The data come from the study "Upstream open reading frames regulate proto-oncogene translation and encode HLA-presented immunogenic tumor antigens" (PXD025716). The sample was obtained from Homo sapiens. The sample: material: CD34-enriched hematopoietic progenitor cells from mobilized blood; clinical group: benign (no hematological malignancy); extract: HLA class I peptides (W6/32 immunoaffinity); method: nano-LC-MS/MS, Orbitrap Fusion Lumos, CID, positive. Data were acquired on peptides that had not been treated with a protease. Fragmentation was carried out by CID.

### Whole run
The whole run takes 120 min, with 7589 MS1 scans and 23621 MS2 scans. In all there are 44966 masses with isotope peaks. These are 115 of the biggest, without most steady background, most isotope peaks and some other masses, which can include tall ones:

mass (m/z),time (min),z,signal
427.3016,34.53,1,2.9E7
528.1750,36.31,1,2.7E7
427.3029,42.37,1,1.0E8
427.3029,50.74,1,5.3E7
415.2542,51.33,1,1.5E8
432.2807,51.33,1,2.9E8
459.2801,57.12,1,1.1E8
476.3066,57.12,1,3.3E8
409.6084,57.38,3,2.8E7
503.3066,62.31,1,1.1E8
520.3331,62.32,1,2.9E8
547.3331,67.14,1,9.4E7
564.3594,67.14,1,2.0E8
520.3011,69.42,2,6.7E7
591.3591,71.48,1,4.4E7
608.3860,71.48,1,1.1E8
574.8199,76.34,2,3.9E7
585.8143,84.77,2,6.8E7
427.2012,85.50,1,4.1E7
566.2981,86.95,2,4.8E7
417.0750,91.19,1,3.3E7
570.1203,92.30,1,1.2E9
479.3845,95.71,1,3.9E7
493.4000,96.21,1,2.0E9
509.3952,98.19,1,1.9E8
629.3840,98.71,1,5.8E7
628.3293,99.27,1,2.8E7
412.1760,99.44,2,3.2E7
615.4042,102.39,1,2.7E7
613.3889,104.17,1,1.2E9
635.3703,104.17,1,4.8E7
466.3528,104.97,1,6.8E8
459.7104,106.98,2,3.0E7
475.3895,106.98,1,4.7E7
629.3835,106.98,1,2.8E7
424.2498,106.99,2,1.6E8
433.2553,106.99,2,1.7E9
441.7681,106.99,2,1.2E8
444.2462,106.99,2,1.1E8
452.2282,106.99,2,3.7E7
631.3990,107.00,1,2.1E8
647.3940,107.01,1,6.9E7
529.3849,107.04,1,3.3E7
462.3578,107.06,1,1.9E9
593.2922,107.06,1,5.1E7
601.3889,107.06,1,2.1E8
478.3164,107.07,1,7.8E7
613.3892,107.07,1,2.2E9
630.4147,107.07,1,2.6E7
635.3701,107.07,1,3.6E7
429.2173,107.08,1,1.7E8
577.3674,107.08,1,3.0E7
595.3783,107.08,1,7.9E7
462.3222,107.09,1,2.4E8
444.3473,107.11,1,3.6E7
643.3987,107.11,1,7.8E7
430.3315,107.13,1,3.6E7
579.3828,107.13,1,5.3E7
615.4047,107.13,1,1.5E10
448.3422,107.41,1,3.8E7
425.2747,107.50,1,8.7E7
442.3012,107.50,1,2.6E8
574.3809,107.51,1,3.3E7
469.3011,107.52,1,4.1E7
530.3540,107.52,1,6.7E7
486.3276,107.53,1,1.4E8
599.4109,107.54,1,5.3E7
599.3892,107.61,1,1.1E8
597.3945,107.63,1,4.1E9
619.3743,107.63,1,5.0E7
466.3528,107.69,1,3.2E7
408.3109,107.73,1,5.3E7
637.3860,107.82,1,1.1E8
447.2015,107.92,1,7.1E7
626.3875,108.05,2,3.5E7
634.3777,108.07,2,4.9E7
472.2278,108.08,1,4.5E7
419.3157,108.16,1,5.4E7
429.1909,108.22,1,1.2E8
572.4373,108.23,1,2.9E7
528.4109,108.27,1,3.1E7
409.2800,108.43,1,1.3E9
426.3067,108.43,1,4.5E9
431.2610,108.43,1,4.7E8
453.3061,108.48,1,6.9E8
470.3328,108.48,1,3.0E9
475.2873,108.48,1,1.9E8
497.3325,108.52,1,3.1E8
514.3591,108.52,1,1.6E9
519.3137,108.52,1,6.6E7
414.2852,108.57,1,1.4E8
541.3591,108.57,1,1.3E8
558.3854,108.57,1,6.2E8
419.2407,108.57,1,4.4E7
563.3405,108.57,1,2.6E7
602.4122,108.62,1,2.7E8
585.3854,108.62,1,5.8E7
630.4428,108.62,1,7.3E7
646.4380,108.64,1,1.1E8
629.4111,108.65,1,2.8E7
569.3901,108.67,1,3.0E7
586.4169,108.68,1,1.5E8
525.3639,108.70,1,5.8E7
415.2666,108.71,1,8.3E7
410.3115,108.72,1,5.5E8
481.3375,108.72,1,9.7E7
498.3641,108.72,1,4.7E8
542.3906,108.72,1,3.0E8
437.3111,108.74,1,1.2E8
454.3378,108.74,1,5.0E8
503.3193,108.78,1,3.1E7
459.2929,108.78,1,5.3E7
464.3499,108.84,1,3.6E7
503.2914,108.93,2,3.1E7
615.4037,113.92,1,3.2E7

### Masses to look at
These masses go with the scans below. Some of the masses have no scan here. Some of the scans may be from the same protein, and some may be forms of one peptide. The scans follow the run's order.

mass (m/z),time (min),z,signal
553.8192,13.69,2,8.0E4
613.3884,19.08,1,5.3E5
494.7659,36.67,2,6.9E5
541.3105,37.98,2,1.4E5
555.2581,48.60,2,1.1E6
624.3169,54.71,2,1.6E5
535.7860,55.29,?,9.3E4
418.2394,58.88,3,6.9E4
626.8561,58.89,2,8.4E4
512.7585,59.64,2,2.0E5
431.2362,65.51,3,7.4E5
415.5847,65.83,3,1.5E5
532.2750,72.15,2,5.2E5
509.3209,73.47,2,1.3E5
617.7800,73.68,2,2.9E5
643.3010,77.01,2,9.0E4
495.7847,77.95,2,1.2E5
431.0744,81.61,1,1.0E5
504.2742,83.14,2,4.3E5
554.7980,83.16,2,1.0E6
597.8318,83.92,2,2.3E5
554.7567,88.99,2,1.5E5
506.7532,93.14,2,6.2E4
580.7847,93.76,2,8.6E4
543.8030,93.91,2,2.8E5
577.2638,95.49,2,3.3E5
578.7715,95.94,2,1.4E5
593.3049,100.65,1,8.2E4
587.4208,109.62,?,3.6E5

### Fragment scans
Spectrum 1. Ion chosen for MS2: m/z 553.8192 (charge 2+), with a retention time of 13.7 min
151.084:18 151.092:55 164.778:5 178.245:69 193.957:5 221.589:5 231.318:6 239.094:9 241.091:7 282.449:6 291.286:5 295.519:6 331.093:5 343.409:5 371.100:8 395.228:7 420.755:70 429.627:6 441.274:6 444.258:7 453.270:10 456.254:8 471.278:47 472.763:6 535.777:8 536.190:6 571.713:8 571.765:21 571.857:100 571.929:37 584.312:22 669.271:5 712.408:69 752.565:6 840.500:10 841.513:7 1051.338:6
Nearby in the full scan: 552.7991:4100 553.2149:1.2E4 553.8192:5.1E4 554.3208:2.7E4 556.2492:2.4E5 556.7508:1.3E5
Putative peptide: REAVQKKTF - 0.99
Protein: Spectrin beta chain, non-erythrocytic 1 (SPTBN1, Q01082) (or a close relative)
Fragment assignments:
y3	395.228
b4	456.254
b5	584.312
b6	712.408
b7	840.500
b7++	420.755
b8++	471.278

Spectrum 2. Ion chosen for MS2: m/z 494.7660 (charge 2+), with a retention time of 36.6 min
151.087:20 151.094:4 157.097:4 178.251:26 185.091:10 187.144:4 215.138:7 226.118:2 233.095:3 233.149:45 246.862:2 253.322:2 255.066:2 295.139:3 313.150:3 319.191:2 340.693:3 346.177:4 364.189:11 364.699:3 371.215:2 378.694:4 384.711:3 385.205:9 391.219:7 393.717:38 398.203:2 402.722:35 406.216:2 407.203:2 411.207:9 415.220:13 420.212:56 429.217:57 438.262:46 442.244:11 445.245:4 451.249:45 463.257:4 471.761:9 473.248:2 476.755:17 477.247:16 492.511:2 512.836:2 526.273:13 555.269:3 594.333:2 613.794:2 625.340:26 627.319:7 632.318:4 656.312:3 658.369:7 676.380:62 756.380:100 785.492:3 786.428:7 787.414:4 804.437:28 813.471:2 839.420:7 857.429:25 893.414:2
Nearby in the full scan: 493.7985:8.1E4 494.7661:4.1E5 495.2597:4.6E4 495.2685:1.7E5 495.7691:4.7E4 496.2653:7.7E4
Putative peptide: SPQGRVMTI - 0.99
Protein: Poly(rC)-binding protein 1 (PCBP1, Q15365)
Fragment assignments:
y2	233.149
y3	364.189
y4	463.257
y6	676.380
y7	804.437
y7++	402.722
y8++	451.249
b2	185.091
b3	313.150
b5	526.273
b6	625.340
b7	756.380
b7++	378.694
b8	857.429
b8++	429.217
y2-H2O	215.138
y3-H2O	346.177
y4-H2O	445.245
y6-H2O	658.369
y7-H2O	786.428
y7-NH3	787.414
y7-H2O++	393.717
y8-H2O++	442.244
b3-H2O	295.139
b8-H2O	839.420
b8-H2O++	420.212
a2	157.097
internal-PQ	226.118
internal-MT	233.095

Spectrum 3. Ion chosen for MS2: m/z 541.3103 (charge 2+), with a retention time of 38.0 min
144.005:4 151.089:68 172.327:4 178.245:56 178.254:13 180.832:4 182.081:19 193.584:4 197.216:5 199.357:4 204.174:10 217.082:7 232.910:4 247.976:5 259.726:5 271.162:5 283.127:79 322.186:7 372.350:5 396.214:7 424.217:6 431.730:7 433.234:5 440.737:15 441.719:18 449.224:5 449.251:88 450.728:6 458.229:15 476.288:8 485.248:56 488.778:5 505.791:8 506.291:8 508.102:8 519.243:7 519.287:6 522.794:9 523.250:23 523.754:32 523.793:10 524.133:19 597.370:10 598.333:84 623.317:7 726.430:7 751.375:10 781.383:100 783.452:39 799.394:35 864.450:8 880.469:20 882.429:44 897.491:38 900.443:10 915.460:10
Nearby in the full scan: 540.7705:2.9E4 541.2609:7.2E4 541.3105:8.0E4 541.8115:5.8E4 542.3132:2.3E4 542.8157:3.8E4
Putative peptide: ALNGKIYFR - 0.99
Protein: Ribosome production factor 2 homolog (RPF2, Q9H7B2)
Fragment assignments:
y2	322.186
y3	485.248
y4	598.333
y5	726.430
y6	783.452
y7	897.491
y7++	449.251
y8++	505.791
b6	597.370
y7-NH3	880.469
y7-NH3++	440.737
y8++ isotope	506.291

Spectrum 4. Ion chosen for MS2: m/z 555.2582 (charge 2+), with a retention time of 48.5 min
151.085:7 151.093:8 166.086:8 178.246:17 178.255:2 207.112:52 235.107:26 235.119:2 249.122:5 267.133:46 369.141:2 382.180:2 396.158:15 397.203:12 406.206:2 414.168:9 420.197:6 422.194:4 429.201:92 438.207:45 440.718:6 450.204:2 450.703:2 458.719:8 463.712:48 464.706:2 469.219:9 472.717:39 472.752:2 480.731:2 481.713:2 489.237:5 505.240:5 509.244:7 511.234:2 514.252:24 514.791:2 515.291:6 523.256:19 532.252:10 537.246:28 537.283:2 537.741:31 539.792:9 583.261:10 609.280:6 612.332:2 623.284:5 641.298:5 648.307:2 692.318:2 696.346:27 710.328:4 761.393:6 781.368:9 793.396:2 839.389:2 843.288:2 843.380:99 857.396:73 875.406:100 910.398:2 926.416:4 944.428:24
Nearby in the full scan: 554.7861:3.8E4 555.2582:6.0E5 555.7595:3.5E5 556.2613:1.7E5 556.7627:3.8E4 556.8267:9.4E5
Putative peptide: AYPHNLM[+15.9949]TF - 0.99
Protein: Translocating chain-associated membrane protein 1 (TRAM1, Q15629)
Fragment assignments:
y1	166.086
y2	267.133
y3	414.168
y5	641.298
y7	875.406
y7++	438.207
b2	235.107
b4	469.219
b5	583.261
b6	696.346
b7	843.380
b7++	422.194
b8	944.428
b8++	472.717
y2-H2O	249.122
y3-H2O	396.158
y4-H2O	509.244
y5-H2O	623.284
y7-H2O	857.396
y7-CH4SO++	406.206
y7-H2O++	429.201
b8-H2O	926.416
b8-H2O++	463.712
a2	207.112
p-CH4SO++	523.256
internal-PH	235.119
internal-PHNLM[+15.9949]	609.280
internal-PHNLM[+15.9949]T	710.328

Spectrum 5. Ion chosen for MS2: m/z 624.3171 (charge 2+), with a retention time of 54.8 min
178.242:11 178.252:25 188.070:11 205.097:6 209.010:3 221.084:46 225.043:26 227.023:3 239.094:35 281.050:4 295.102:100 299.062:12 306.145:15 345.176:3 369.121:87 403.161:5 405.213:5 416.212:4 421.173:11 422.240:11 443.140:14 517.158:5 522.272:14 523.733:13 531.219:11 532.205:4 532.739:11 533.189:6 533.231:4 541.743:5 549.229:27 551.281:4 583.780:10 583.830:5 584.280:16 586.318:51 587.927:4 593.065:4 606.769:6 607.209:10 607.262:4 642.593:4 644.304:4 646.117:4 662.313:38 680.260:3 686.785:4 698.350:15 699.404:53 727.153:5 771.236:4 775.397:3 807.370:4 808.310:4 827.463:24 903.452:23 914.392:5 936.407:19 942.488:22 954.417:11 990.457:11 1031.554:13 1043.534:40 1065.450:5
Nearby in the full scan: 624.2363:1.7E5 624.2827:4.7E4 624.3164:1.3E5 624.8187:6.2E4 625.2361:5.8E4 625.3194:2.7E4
Putative peptide: SEKAGIIQDTW - 0.99
Protein: Ribosome-binding protein 1 (RRBP1, Q9P2E9)
Fragment assignments:
y1	205.097
y2	306.145
y3	421.173
y4	549.229
y5	662.313
y6	775.397
y8	903.452
y9	1031.554
b3	345.176
b4	416.212
b6	586.318
b7	699.404
b8	827.463
b9	942.488
b10	1043.534
b10++	522.272
y3-H2O	403.161
y4-H2O	531.219
y4-NH3	532.205
y5-H2O	644.304

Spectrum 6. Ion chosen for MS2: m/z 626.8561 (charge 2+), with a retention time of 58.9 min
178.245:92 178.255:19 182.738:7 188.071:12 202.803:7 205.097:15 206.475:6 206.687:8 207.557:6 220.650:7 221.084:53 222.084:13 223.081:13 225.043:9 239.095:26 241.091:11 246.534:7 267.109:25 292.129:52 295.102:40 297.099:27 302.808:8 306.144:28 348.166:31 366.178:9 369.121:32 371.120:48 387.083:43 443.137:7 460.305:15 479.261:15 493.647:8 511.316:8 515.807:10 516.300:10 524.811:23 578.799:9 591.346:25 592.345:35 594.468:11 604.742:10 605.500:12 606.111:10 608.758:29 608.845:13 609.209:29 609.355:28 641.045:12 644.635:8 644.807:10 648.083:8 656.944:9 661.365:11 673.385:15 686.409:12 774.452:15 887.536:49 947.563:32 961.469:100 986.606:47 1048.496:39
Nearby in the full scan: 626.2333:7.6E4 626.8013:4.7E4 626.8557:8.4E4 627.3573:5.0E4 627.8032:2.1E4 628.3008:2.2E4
Putative peptide: HEVILKNITW - 0.99
Protein: Dymeclin (DYM, Q7RTS9)
Fragment assignments:
y1	205.097
y2	306.144
y5	661.365
y6	774.452
y7	887.536
y8	986.606
b2	267.109
b3	366.178
b4	479.261
b5	592.345
b8	947.563
b9++	524.811
b3-H2O	348.166
b9-H2O++	515.807
b9-NH3++	516.300

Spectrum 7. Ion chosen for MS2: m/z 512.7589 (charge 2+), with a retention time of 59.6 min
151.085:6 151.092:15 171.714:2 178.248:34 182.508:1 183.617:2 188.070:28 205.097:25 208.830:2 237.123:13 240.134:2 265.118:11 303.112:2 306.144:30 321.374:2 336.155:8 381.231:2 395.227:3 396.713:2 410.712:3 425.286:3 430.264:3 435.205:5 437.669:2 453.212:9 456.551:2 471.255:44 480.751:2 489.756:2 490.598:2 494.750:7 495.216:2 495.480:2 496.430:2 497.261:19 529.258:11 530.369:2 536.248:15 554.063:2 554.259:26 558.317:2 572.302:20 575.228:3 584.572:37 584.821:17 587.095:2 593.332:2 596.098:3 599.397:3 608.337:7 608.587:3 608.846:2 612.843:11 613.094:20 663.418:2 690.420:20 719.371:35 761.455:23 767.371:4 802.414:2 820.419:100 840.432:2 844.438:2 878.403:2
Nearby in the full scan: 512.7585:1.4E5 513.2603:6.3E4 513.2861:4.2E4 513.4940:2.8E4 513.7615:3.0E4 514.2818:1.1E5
Putative peptide: KEGGVTFTW - 0.99
Protein: Signal transducer and activator of transcription 3 (STAT3, P40763)
Fragment assignments:
y1	205.097
y2	306.144
y3	453.212
y4	554.259
y7	767.371
b5	471.255
b6	572.302
b7	719.371
b8	820.419
b8++	410.712
y3-H2O	435.205
y4-H2O	536.248
y8-H2O	878.403
b2-H2O	240.134
b8-H2O	802.414

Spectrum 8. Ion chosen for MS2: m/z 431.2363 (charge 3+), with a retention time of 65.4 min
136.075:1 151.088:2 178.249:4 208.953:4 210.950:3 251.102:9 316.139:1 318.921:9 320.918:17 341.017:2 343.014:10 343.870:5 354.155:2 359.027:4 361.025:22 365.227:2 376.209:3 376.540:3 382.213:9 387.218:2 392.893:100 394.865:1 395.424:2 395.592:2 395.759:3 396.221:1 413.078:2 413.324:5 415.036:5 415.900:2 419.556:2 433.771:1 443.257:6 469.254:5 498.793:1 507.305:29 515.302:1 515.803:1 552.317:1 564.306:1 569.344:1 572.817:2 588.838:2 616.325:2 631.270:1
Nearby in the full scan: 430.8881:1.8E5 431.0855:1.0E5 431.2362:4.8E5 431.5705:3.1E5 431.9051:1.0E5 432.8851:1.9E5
Putative peptide: DYKRLFFRF - 0.99
Protein: TPR and ankyrin repeat-containing protein 1 (TRANK1, O15050)
Fragment assignments:
y3	469.254
y4	616.325
y6++	443.257
y7++	507.305
y8++	588.838
y8+++	392.893
y7-NH3++	498.793
a2	251.102
Y immonium	136.075

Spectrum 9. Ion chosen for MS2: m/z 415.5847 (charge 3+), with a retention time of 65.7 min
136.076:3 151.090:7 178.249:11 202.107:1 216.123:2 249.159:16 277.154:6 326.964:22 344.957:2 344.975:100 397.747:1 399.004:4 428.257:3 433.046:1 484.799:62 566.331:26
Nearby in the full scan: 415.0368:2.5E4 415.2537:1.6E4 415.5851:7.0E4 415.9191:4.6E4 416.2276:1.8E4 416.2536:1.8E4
Putative peptide: IYIRYLYKL - 0.90
Protein: Dedicator of cytokinesis protein 5 (DOCK5, Q9H7D0)
Fragment assignments:
y6++	428.257
y7++	484.799
y8++	566.331
b2	277.154
a2	249.159
Y immonium	136.076

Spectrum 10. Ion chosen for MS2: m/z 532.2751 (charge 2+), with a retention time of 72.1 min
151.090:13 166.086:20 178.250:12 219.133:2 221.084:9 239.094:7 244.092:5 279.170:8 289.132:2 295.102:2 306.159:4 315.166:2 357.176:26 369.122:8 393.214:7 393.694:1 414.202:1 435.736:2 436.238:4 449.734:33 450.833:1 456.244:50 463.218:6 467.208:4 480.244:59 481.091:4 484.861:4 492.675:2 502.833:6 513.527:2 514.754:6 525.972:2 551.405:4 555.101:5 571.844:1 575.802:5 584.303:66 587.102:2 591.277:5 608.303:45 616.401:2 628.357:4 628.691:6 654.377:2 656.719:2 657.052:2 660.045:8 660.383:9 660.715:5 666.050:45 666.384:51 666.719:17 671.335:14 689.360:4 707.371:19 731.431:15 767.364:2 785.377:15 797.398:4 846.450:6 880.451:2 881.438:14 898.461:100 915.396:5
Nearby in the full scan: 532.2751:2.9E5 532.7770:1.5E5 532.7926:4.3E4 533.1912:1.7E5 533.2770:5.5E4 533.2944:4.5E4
Putative peptide: NEIVQSNLF - 0.99
Protein: Dedicator of cytokinesis protein 2 (DOCK2, Q92608)
Fragment assignments:
y1	166.086
y2	279.170
y3	393.214
y4	480.244
y5	608.303
y6	707.371
b2	244.092
b3	357.176
b4	456.244
b5	584.303
b6	671.335
b7	785.377
b8	898.461
y4-NH3	463.218
y5-NH3	591.277
y6-H2O	689.360
b7-H2O	767.364
b8-H2O	880.451
b8-NH3	881.438
internal-VQS	315.166

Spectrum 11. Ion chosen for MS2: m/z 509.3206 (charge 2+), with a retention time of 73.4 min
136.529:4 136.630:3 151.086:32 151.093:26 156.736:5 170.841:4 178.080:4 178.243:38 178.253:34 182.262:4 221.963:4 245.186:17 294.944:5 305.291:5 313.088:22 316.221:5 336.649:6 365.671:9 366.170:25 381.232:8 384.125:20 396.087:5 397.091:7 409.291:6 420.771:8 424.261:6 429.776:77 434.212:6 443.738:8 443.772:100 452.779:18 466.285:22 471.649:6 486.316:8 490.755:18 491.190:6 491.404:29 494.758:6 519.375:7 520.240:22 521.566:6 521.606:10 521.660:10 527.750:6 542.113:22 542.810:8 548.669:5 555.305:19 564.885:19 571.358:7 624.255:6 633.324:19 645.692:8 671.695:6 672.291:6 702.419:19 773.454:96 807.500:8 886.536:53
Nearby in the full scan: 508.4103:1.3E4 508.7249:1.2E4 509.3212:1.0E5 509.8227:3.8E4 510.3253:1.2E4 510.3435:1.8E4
Putative peptide: LPKSYIALL - 0.99
Protein: TPR and ankyrin repeat-containing protein 1 (TRANK1, O15050)
Fragment assignments:
y2	245.186
y3	316.221
y7	807.500
y8++	452.779
b6	702.419
b7	773.454
b8	886.536
b8++	443.772

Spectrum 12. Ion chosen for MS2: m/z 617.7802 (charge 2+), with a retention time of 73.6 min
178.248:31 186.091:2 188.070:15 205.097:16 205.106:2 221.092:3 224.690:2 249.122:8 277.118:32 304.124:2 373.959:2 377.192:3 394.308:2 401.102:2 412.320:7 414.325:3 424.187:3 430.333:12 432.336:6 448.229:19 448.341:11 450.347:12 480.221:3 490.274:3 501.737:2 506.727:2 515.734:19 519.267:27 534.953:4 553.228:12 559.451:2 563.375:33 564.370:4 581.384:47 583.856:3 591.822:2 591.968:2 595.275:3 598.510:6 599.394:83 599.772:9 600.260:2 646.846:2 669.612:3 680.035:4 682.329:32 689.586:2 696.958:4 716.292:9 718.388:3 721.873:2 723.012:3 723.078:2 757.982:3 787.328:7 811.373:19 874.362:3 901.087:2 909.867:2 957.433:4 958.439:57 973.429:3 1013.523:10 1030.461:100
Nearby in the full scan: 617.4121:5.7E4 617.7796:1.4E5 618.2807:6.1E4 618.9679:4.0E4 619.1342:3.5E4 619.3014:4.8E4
Putative peptide: FEFEYASRW - 0.99
Protein: Paraspeckle component 1 (PSPC1, Q8WXF1)
Fragment assignments:
y1	205.097
y3	448.229
y4	519.267
y5	682.329
y6	811.373
y7	958.439
b2	277.118
b3	424.187
b4	553.228
b5	716.292
b6	787.328
b7	874.362
b8	1030.461
b8++	515.734
b8-H2O++	506.727
a2	249.122

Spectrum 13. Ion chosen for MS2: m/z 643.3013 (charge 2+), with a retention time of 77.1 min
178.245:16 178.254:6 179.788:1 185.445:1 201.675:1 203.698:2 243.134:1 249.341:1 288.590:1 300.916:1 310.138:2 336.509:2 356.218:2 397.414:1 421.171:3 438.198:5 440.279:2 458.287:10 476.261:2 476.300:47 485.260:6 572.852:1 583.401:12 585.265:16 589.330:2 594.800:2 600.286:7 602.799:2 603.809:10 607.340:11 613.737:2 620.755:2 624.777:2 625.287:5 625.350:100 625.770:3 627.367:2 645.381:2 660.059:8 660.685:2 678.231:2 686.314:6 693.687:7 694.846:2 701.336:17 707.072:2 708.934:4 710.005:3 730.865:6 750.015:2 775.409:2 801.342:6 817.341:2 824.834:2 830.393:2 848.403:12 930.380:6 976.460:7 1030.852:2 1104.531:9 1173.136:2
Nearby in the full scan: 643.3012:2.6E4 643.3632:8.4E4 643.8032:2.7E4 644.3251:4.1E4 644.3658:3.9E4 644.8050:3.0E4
Putative peptide: LEIEDTFQQY - 0.99
Protein: 3'-5' exoribonuclease 1 (ERI1, Q8IV48)
Fragment assignments:
y2	310.138
y3	438.198
y4	585.265
y5	686.314
y6	801.342
y7	930.380
b2	243.134
b3	356.218
b4	485.260
b5	600.286
b6	701.336
b7	848.403
b8	976.460
y3-NH3	421.171
b7-H2O	830.393

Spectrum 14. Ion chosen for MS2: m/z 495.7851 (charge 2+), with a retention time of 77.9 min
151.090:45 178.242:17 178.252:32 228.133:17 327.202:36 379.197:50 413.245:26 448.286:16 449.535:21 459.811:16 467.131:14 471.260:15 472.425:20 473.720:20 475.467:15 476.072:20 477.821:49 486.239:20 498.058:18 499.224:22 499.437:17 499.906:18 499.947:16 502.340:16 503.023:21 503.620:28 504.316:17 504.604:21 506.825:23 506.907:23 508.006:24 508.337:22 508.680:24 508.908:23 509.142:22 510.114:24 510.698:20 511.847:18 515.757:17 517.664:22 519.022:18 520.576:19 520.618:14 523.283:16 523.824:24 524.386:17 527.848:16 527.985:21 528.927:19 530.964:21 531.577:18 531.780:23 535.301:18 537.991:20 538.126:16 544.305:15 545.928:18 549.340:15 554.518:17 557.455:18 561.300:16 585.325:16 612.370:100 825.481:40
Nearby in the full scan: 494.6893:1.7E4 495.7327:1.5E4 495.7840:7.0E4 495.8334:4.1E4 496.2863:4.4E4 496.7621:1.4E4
Putative peptide: VQTAVINVF - 0.75
Protein: Proline-rich protein 5-like (PRR5L, Q6MZQ0), if the peptide is right
Fragment assignments:
y3	379.197
b2	228.133
b6	612.370
b8	825.481

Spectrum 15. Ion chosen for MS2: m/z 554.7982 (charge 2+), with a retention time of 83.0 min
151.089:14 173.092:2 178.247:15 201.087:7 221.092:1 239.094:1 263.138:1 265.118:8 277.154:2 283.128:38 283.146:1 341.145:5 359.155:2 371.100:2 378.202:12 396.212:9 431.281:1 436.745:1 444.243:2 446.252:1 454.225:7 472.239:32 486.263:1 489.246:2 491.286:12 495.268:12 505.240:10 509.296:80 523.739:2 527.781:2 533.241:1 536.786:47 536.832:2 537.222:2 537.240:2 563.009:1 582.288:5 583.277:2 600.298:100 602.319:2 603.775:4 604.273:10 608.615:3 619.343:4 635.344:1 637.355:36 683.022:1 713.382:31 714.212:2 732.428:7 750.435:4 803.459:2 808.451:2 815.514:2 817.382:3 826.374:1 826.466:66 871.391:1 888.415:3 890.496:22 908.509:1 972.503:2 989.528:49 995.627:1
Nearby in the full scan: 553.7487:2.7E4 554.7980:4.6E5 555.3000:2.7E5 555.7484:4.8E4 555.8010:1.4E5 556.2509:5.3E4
Putative peptide: AESALQLLYT - 0.99
Protein: Talin-1 (TLN1, Q9Y490)
Fragment assignments:
y2	283.128
y3	396.212
y4	509.296
y5	637.355
y6	750.435
y8	908.509
b2	201.087
b4	359.155
b5	472.239
b6	600.298
b7	713.382
b8	826.466
b9	989.528
y2-H2O	265.118
y3-H2O	378.202
y4-H2O	491.286
y5-H2O	619.343
y6-H2O	732.428
y7-H2O	803.459
y8-H2O	890.496
b4-H2O	341.145
b5-H2O	454.225
b6-H2O	582.288
b6-NH3	583.277
b8-H2O	808.451
b9-NH3	972.503
a2	173.092
a5	444.243
internal-LY	277.154

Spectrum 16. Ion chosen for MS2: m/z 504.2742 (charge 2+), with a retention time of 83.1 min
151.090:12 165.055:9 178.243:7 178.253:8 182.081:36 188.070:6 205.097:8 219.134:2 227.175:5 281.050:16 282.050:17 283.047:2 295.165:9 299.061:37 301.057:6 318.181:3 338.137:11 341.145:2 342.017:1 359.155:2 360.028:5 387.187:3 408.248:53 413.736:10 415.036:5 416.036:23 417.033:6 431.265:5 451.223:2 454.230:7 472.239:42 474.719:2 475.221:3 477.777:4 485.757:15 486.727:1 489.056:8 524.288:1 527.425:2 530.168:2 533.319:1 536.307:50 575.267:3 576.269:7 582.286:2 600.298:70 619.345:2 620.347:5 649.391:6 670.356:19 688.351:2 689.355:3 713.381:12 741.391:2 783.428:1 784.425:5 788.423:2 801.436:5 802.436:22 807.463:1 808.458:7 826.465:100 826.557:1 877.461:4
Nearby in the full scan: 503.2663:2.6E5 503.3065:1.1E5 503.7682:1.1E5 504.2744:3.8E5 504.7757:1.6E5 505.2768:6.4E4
Against scan 15, the neutral mass is about 101.05 Da lighter. The peaks in common include scan 15's b4, b5, b6, b7 and b8. Moved by the same mass: that scan's y2 to 182.081 (y1 here), y3 to 295.165 (y2 here), y4 to 408.248 (y3 here), y5 to 536.307 (y4 here), y6 to 649.391 (y5 here).
Putative peptide: AESALQLLY - 0.99
Protein: Talin-1 (TLN1, Q9Y490)
Fragment assignments:
y1	182.081
y2	295.165
y3	408.248
y4	536.307
y5	649.391
y7	807.463
b4	359.155
b5	472.239
b6	600.298
b7	713.381
b8	826.465
b4-H2O	341.145
b5-H2O	454.230
b6-H2O	582.286
b8-H2O	808.458
internal-LL	227.175
Apparently also in the isolation window: AESVSTLIW, charge 2, m/z 503.27; its peaks: y1 205.097, y2 318.181, b4 387.187, y3 431.265, b6 575.267, y5 619.345, b7 688.351, b8 801.436

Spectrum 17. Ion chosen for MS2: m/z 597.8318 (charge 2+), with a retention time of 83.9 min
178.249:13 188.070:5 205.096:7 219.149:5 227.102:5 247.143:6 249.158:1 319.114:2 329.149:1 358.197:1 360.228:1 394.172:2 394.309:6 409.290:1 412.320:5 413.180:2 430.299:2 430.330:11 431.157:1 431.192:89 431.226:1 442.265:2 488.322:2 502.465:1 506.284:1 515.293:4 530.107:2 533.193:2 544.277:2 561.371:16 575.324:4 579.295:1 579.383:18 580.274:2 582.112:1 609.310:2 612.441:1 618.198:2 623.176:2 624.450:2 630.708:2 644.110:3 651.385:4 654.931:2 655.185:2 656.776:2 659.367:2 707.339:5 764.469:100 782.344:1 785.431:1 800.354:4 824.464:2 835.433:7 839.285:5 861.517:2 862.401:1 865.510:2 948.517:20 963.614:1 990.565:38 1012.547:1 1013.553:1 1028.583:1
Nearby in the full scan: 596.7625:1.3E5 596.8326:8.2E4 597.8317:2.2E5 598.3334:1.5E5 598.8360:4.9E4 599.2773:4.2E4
Putative peptide: VFIKYLPEW - 0.99
Protein: Presenilin-1 (PSEN1, P49768) (or a close relative)
Fragment assignments:
y1	205.096
y3	431.192
y4	544.277
y5	707.339
y6	835.433
y7	948.517
b2	247.143
b3	360.228
b4	488.322
b5	651.385
b6	764.469
b7	861.517
b8	990.565
y3-H2O	413.180
a2	219.149
internal-PE	227.102

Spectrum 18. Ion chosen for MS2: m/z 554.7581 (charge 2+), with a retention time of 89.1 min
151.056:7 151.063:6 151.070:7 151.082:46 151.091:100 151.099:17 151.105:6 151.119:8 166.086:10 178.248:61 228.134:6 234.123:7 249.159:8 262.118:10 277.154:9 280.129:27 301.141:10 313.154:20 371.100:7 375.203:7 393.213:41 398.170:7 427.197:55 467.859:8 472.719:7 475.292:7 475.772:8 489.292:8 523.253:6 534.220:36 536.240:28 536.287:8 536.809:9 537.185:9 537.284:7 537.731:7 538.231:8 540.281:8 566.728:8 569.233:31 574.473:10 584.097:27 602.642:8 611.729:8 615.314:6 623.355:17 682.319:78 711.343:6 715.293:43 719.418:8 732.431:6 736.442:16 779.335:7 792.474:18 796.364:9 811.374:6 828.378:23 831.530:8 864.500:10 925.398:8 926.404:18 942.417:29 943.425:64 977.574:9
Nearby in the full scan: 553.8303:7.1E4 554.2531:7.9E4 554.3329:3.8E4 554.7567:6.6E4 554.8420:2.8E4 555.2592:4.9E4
Putative peptide: AYYGNINFF - 0.99
Protein: DNA polymerase epsilon subunit 2 (POLE2, P56282)
Fragment assignments:
y1	166.086
y2	313.154
y3	427.197
y4	540.281
y6	711.343
b3	398.170
b5	569.233
b6	682.319
b7	796.364
b8	943.425
y4-NH3	523.253
b7-NH3	779.335
b8-NH3	926.404
internal-INF	375.203
Apparently also in the isolation window: SEFSTYLNF, charge 2, m/z 554.25; its peaks: y2 280.129, y3 393.213, b6 715.293, b7 828.378, b8 942.417

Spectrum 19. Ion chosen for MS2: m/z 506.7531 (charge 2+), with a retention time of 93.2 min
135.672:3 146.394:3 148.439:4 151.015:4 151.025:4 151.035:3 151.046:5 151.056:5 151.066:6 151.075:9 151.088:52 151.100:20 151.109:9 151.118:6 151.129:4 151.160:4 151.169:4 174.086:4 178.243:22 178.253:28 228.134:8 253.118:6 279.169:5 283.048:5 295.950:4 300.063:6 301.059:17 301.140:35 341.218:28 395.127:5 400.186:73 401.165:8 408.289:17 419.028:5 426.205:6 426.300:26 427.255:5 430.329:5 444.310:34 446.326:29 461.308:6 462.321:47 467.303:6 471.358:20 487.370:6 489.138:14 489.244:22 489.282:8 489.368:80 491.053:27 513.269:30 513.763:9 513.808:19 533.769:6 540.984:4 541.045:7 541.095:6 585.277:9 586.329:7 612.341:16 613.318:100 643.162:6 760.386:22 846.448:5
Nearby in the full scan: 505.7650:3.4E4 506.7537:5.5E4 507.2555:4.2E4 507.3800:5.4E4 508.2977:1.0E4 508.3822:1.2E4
Putative peptide: AEAEVLFSF - 0.99
Protein: PAX-interacting protein 1 (PAXIP1, Q6ZW49)
Fragment assignments:
y2	253.118
y3	400.186
y4	513.269
y5	612.341
b4	401.165
b6	613.318
b7	760.386

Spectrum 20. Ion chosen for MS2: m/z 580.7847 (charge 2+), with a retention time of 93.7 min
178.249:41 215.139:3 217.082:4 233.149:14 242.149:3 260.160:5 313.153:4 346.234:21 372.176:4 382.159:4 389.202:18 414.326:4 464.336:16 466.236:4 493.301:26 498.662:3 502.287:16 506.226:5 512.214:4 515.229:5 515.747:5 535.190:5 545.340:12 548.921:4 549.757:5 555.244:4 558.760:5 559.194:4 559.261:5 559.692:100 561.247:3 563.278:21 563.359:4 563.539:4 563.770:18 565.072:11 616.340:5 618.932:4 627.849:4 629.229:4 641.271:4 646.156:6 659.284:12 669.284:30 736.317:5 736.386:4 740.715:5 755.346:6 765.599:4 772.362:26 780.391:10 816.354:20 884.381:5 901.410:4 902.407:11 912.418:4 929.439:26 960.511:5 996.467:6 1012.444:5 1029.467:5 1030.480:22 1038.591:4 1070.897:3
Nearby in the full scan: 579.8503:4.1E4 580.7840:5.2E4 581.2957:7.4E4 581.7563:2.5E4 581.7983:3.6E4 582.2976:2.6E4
Putative peptide: FYNSFLEQL - 0.99
Protein: D-aminoacyl-tRNA deacylase 1 (DTD1, Q8TEA8)
Fragment assignments:
y2	260.160
y3	389.202
y4	502.287
y6	736.386
b4	512.214
b5	659.284
b6	772.362
b7	901.410
b8	1029.467
y2-H2O	242.149
y3-NH3	372.176
y8-NH3	996.467
b5-H2O	641.271
b6-NH3	755.346
b7-NH3	884.381
b8-NH3	1012.444

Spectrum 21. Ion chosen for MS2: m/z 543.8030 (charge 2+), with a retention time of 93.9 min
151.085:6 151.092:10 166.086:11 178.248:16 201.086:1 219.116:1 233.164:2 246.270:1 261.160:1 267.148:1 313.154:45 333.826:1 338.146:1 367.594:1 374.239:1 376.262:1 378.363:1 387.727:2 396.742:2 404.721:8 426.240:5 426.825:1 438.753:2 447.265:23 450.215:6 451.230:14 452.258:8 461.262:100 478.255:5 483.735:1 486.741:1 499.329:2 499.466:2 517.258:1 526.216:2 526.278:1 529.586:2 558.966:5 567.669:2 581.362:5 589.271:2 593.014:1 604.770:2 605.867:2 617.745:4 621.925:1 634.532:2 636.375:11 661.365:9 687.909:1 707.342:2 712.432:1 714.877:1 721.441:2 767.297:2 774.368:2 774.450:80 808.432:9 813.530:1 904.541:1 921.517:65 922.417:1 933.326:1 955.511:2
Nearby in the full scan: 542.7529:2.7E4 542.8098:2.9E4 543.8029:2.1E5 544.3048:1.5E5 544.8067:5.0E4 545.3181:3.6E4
Putative peptide: AEHIPLLFF - 0.99
Protein: All-trans-retinol 13,14-reductase (RETSAT, Q6NUM9)
Fragment assignments:
y1	166.086
y2	313.154
y3	426.240
y5	636.375
b2	201.086
b3	338.146
b4	451.230
b6	661.365
b7	774.450
b7++	387.727
b8	921.517
b8++	461.262
b8-H2O++	452.258
internal-LF-CO	233.164
internal-LF	261.160

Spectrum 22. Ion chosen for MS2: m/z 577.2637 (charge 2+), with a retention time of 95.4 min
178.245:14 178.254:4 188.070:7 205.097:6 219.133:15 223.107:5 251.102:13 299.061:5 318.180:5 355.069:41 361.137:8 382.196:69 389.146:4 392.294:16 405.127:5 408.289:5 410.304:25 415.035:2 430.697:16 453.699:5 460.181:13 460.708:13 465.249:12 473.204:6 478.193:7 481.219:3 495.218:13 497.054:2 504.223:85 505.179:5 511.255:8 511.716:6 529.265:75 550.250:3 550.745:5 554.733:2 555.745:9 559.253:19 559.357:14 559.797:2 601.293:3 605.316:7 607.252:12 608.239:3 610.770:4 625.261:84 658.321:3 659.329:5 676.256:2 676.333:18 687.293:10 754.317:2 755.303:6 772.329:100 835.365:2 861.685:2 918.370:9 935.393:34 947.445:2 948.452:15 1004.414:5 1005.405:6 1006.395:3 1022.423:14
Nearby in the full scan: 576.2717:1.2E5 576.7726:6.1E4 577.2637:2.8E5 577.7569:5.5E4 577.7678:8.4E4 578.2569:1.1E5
Putative peptide: EYNAFFYSL - 0.99
Protein: General transcription and DNA repair factor IIH helicase/translocase subunit XPB (ERCC3, P19447)
Fragment assignments:
y2	219.133
y3	382.196
y4	529.265
y5	676.333
b4	478.193
b5	625.261
b6	772.329
b7	935.393
b8	1022.423
y4-H2O	511.255
y5-H2O	658.321
b3-H2O	389.146
b4-H2O	460.181
b5-H2O	607.252
b5-NH3	608.239
b6-H2O	754.317
b6-NH3	755.303
b7-NH3	918.370
b8-H2O	1004.414
b8-NH3	1005.405
internal-YS-CO	223.107
internal-YS	251.102

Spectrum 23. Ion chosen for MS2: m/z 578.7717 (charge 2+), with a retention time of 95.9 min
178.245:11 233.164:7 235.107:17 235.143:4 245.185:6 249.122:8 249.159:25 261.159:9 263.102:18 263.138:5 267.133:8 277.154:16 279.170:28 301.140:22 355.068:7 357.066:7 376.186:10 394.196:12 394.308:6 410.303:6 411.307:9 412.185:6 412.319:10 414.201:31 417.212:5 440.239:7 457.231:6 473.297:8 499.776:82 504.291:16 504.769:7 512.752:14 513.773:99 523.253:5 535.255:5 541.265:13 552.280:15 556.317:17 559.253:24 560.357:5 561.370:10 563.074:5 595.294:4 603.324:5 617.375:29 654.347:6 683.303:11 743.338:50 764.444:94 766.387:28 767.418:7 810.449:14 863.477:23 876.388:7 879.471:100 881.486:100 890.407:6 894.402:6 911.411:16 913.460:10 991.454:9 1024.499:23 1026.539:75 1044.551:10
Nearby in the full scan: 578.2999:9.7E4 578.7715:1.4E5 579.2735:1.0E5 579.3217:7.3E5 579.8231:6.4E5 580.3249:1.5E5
Putative peptide: VYPGYYFTF - 0.90
Protein: Membrane-bound glycerophospholipid O-acyltransferase 1 (MBOAT1, Q6ZNC8)
Fragment assignments:
y2	267.133
y3	414.201
y7	894.402
b2	263.138
b4	417.212
b6	743.338
b7	890.407
b8	991.454
y2-H2O	249.122
y4-H2O	559.253
y7-H2O	876.388
a2	235.143
Apparently also in the isolation window: LYARLFDFL, charge 2, m/z 579.32; its peaks: b2 277.154, y2 279.170, y3 394.196, b4 504.291, y4 541.265, b5 617.375, y5 654.347, b6 764.444, y6 810.449, b7 879.471, y7 881.486, b8 1026.539, y8 1044.551

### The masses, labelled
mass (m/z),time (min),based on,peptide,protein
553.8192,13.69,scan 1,REAVQKKTF,SPTBN1 (or a close relative)
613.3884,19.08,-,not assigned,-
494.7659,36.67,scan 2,SPQGRVMTI,PCBP1
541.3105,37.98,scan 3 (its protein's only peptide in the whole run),ALNGKIYFR,RPF2 (rests on one peptide)
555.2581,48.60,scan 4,AYPHNLM[+15.9949]TF,TRAM1
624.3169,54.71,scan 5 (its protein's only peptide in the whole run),SEKAGIIQDTW,RRBP1 (rests on one peptide)
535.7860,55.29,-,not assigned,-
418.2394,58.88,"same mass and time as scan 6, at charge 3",HEVILKNITW,DYM
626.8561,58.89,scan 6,HEVILKNITW,DYM
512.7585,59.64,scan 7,KEGGVTFTW,STAT3
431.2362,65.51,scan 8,DYKRLFFRF,TRANK1
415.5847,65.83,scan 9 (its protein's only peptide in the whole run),IYIRYLYKL,DOCK5 (rests on one peptide)
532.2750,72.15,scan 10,NEIVQSNLF,DOCK2
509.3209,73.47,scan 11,LPKSYIALL,TRANK1
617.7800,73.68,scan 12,FEFEYASRW,PSPC1
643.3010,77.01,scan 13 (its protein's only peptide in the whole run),LEIEDTFQQY,ERI1 (rests on one peptide)
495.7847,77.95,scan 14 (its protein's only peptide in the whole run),VQTAVINVF (uncertain),"PRR5L, if the peptide is right (rests on one peptide)"
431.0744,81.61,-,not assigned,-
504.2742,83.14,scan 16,AESALQLLY,TLN1
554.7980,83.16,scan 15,AESALQLLYT,TLN1
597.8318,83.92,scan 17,VFIKYLPEW,PSEN1 (or a close relative)
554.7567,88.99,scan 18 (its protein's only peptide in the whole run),AYYGNINFF,POLE2 (rests on one peptide)
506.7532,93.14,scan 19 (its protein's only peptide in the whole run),AEAEVLFSF,PAXIP1 (rests on one peptide)
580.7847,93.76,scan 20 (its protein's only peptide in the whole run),FYNSFLEQL,DTD1 (rests on one peptide)
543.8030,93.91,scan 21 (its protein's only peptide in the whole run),AEHIPLLFF,RETSAT (rests on one peptide)
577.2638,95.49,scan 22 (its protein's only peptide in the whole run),EYNAFFYSL,ERCC3 (rests on one peptide)
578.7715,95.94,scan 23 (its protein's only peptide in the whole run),VYPGYYFTF,MBOAT1 (rests on one peptide)
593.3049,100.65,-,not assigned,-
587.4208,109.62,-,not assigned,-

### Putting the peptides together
- Scans 8 and 11: 2 peptides of TPR and ankyrin repeat-containing protein 1 (TRANK1, O15050). These scans cover residues 2381-2389 and 2434-2442 of its 2925 residues.
- Scans 15 and 16: 2 peptides of Talin-1 (TLN1, Q9Y490). These scans cover residues 1769-1778 of its 2541 residues.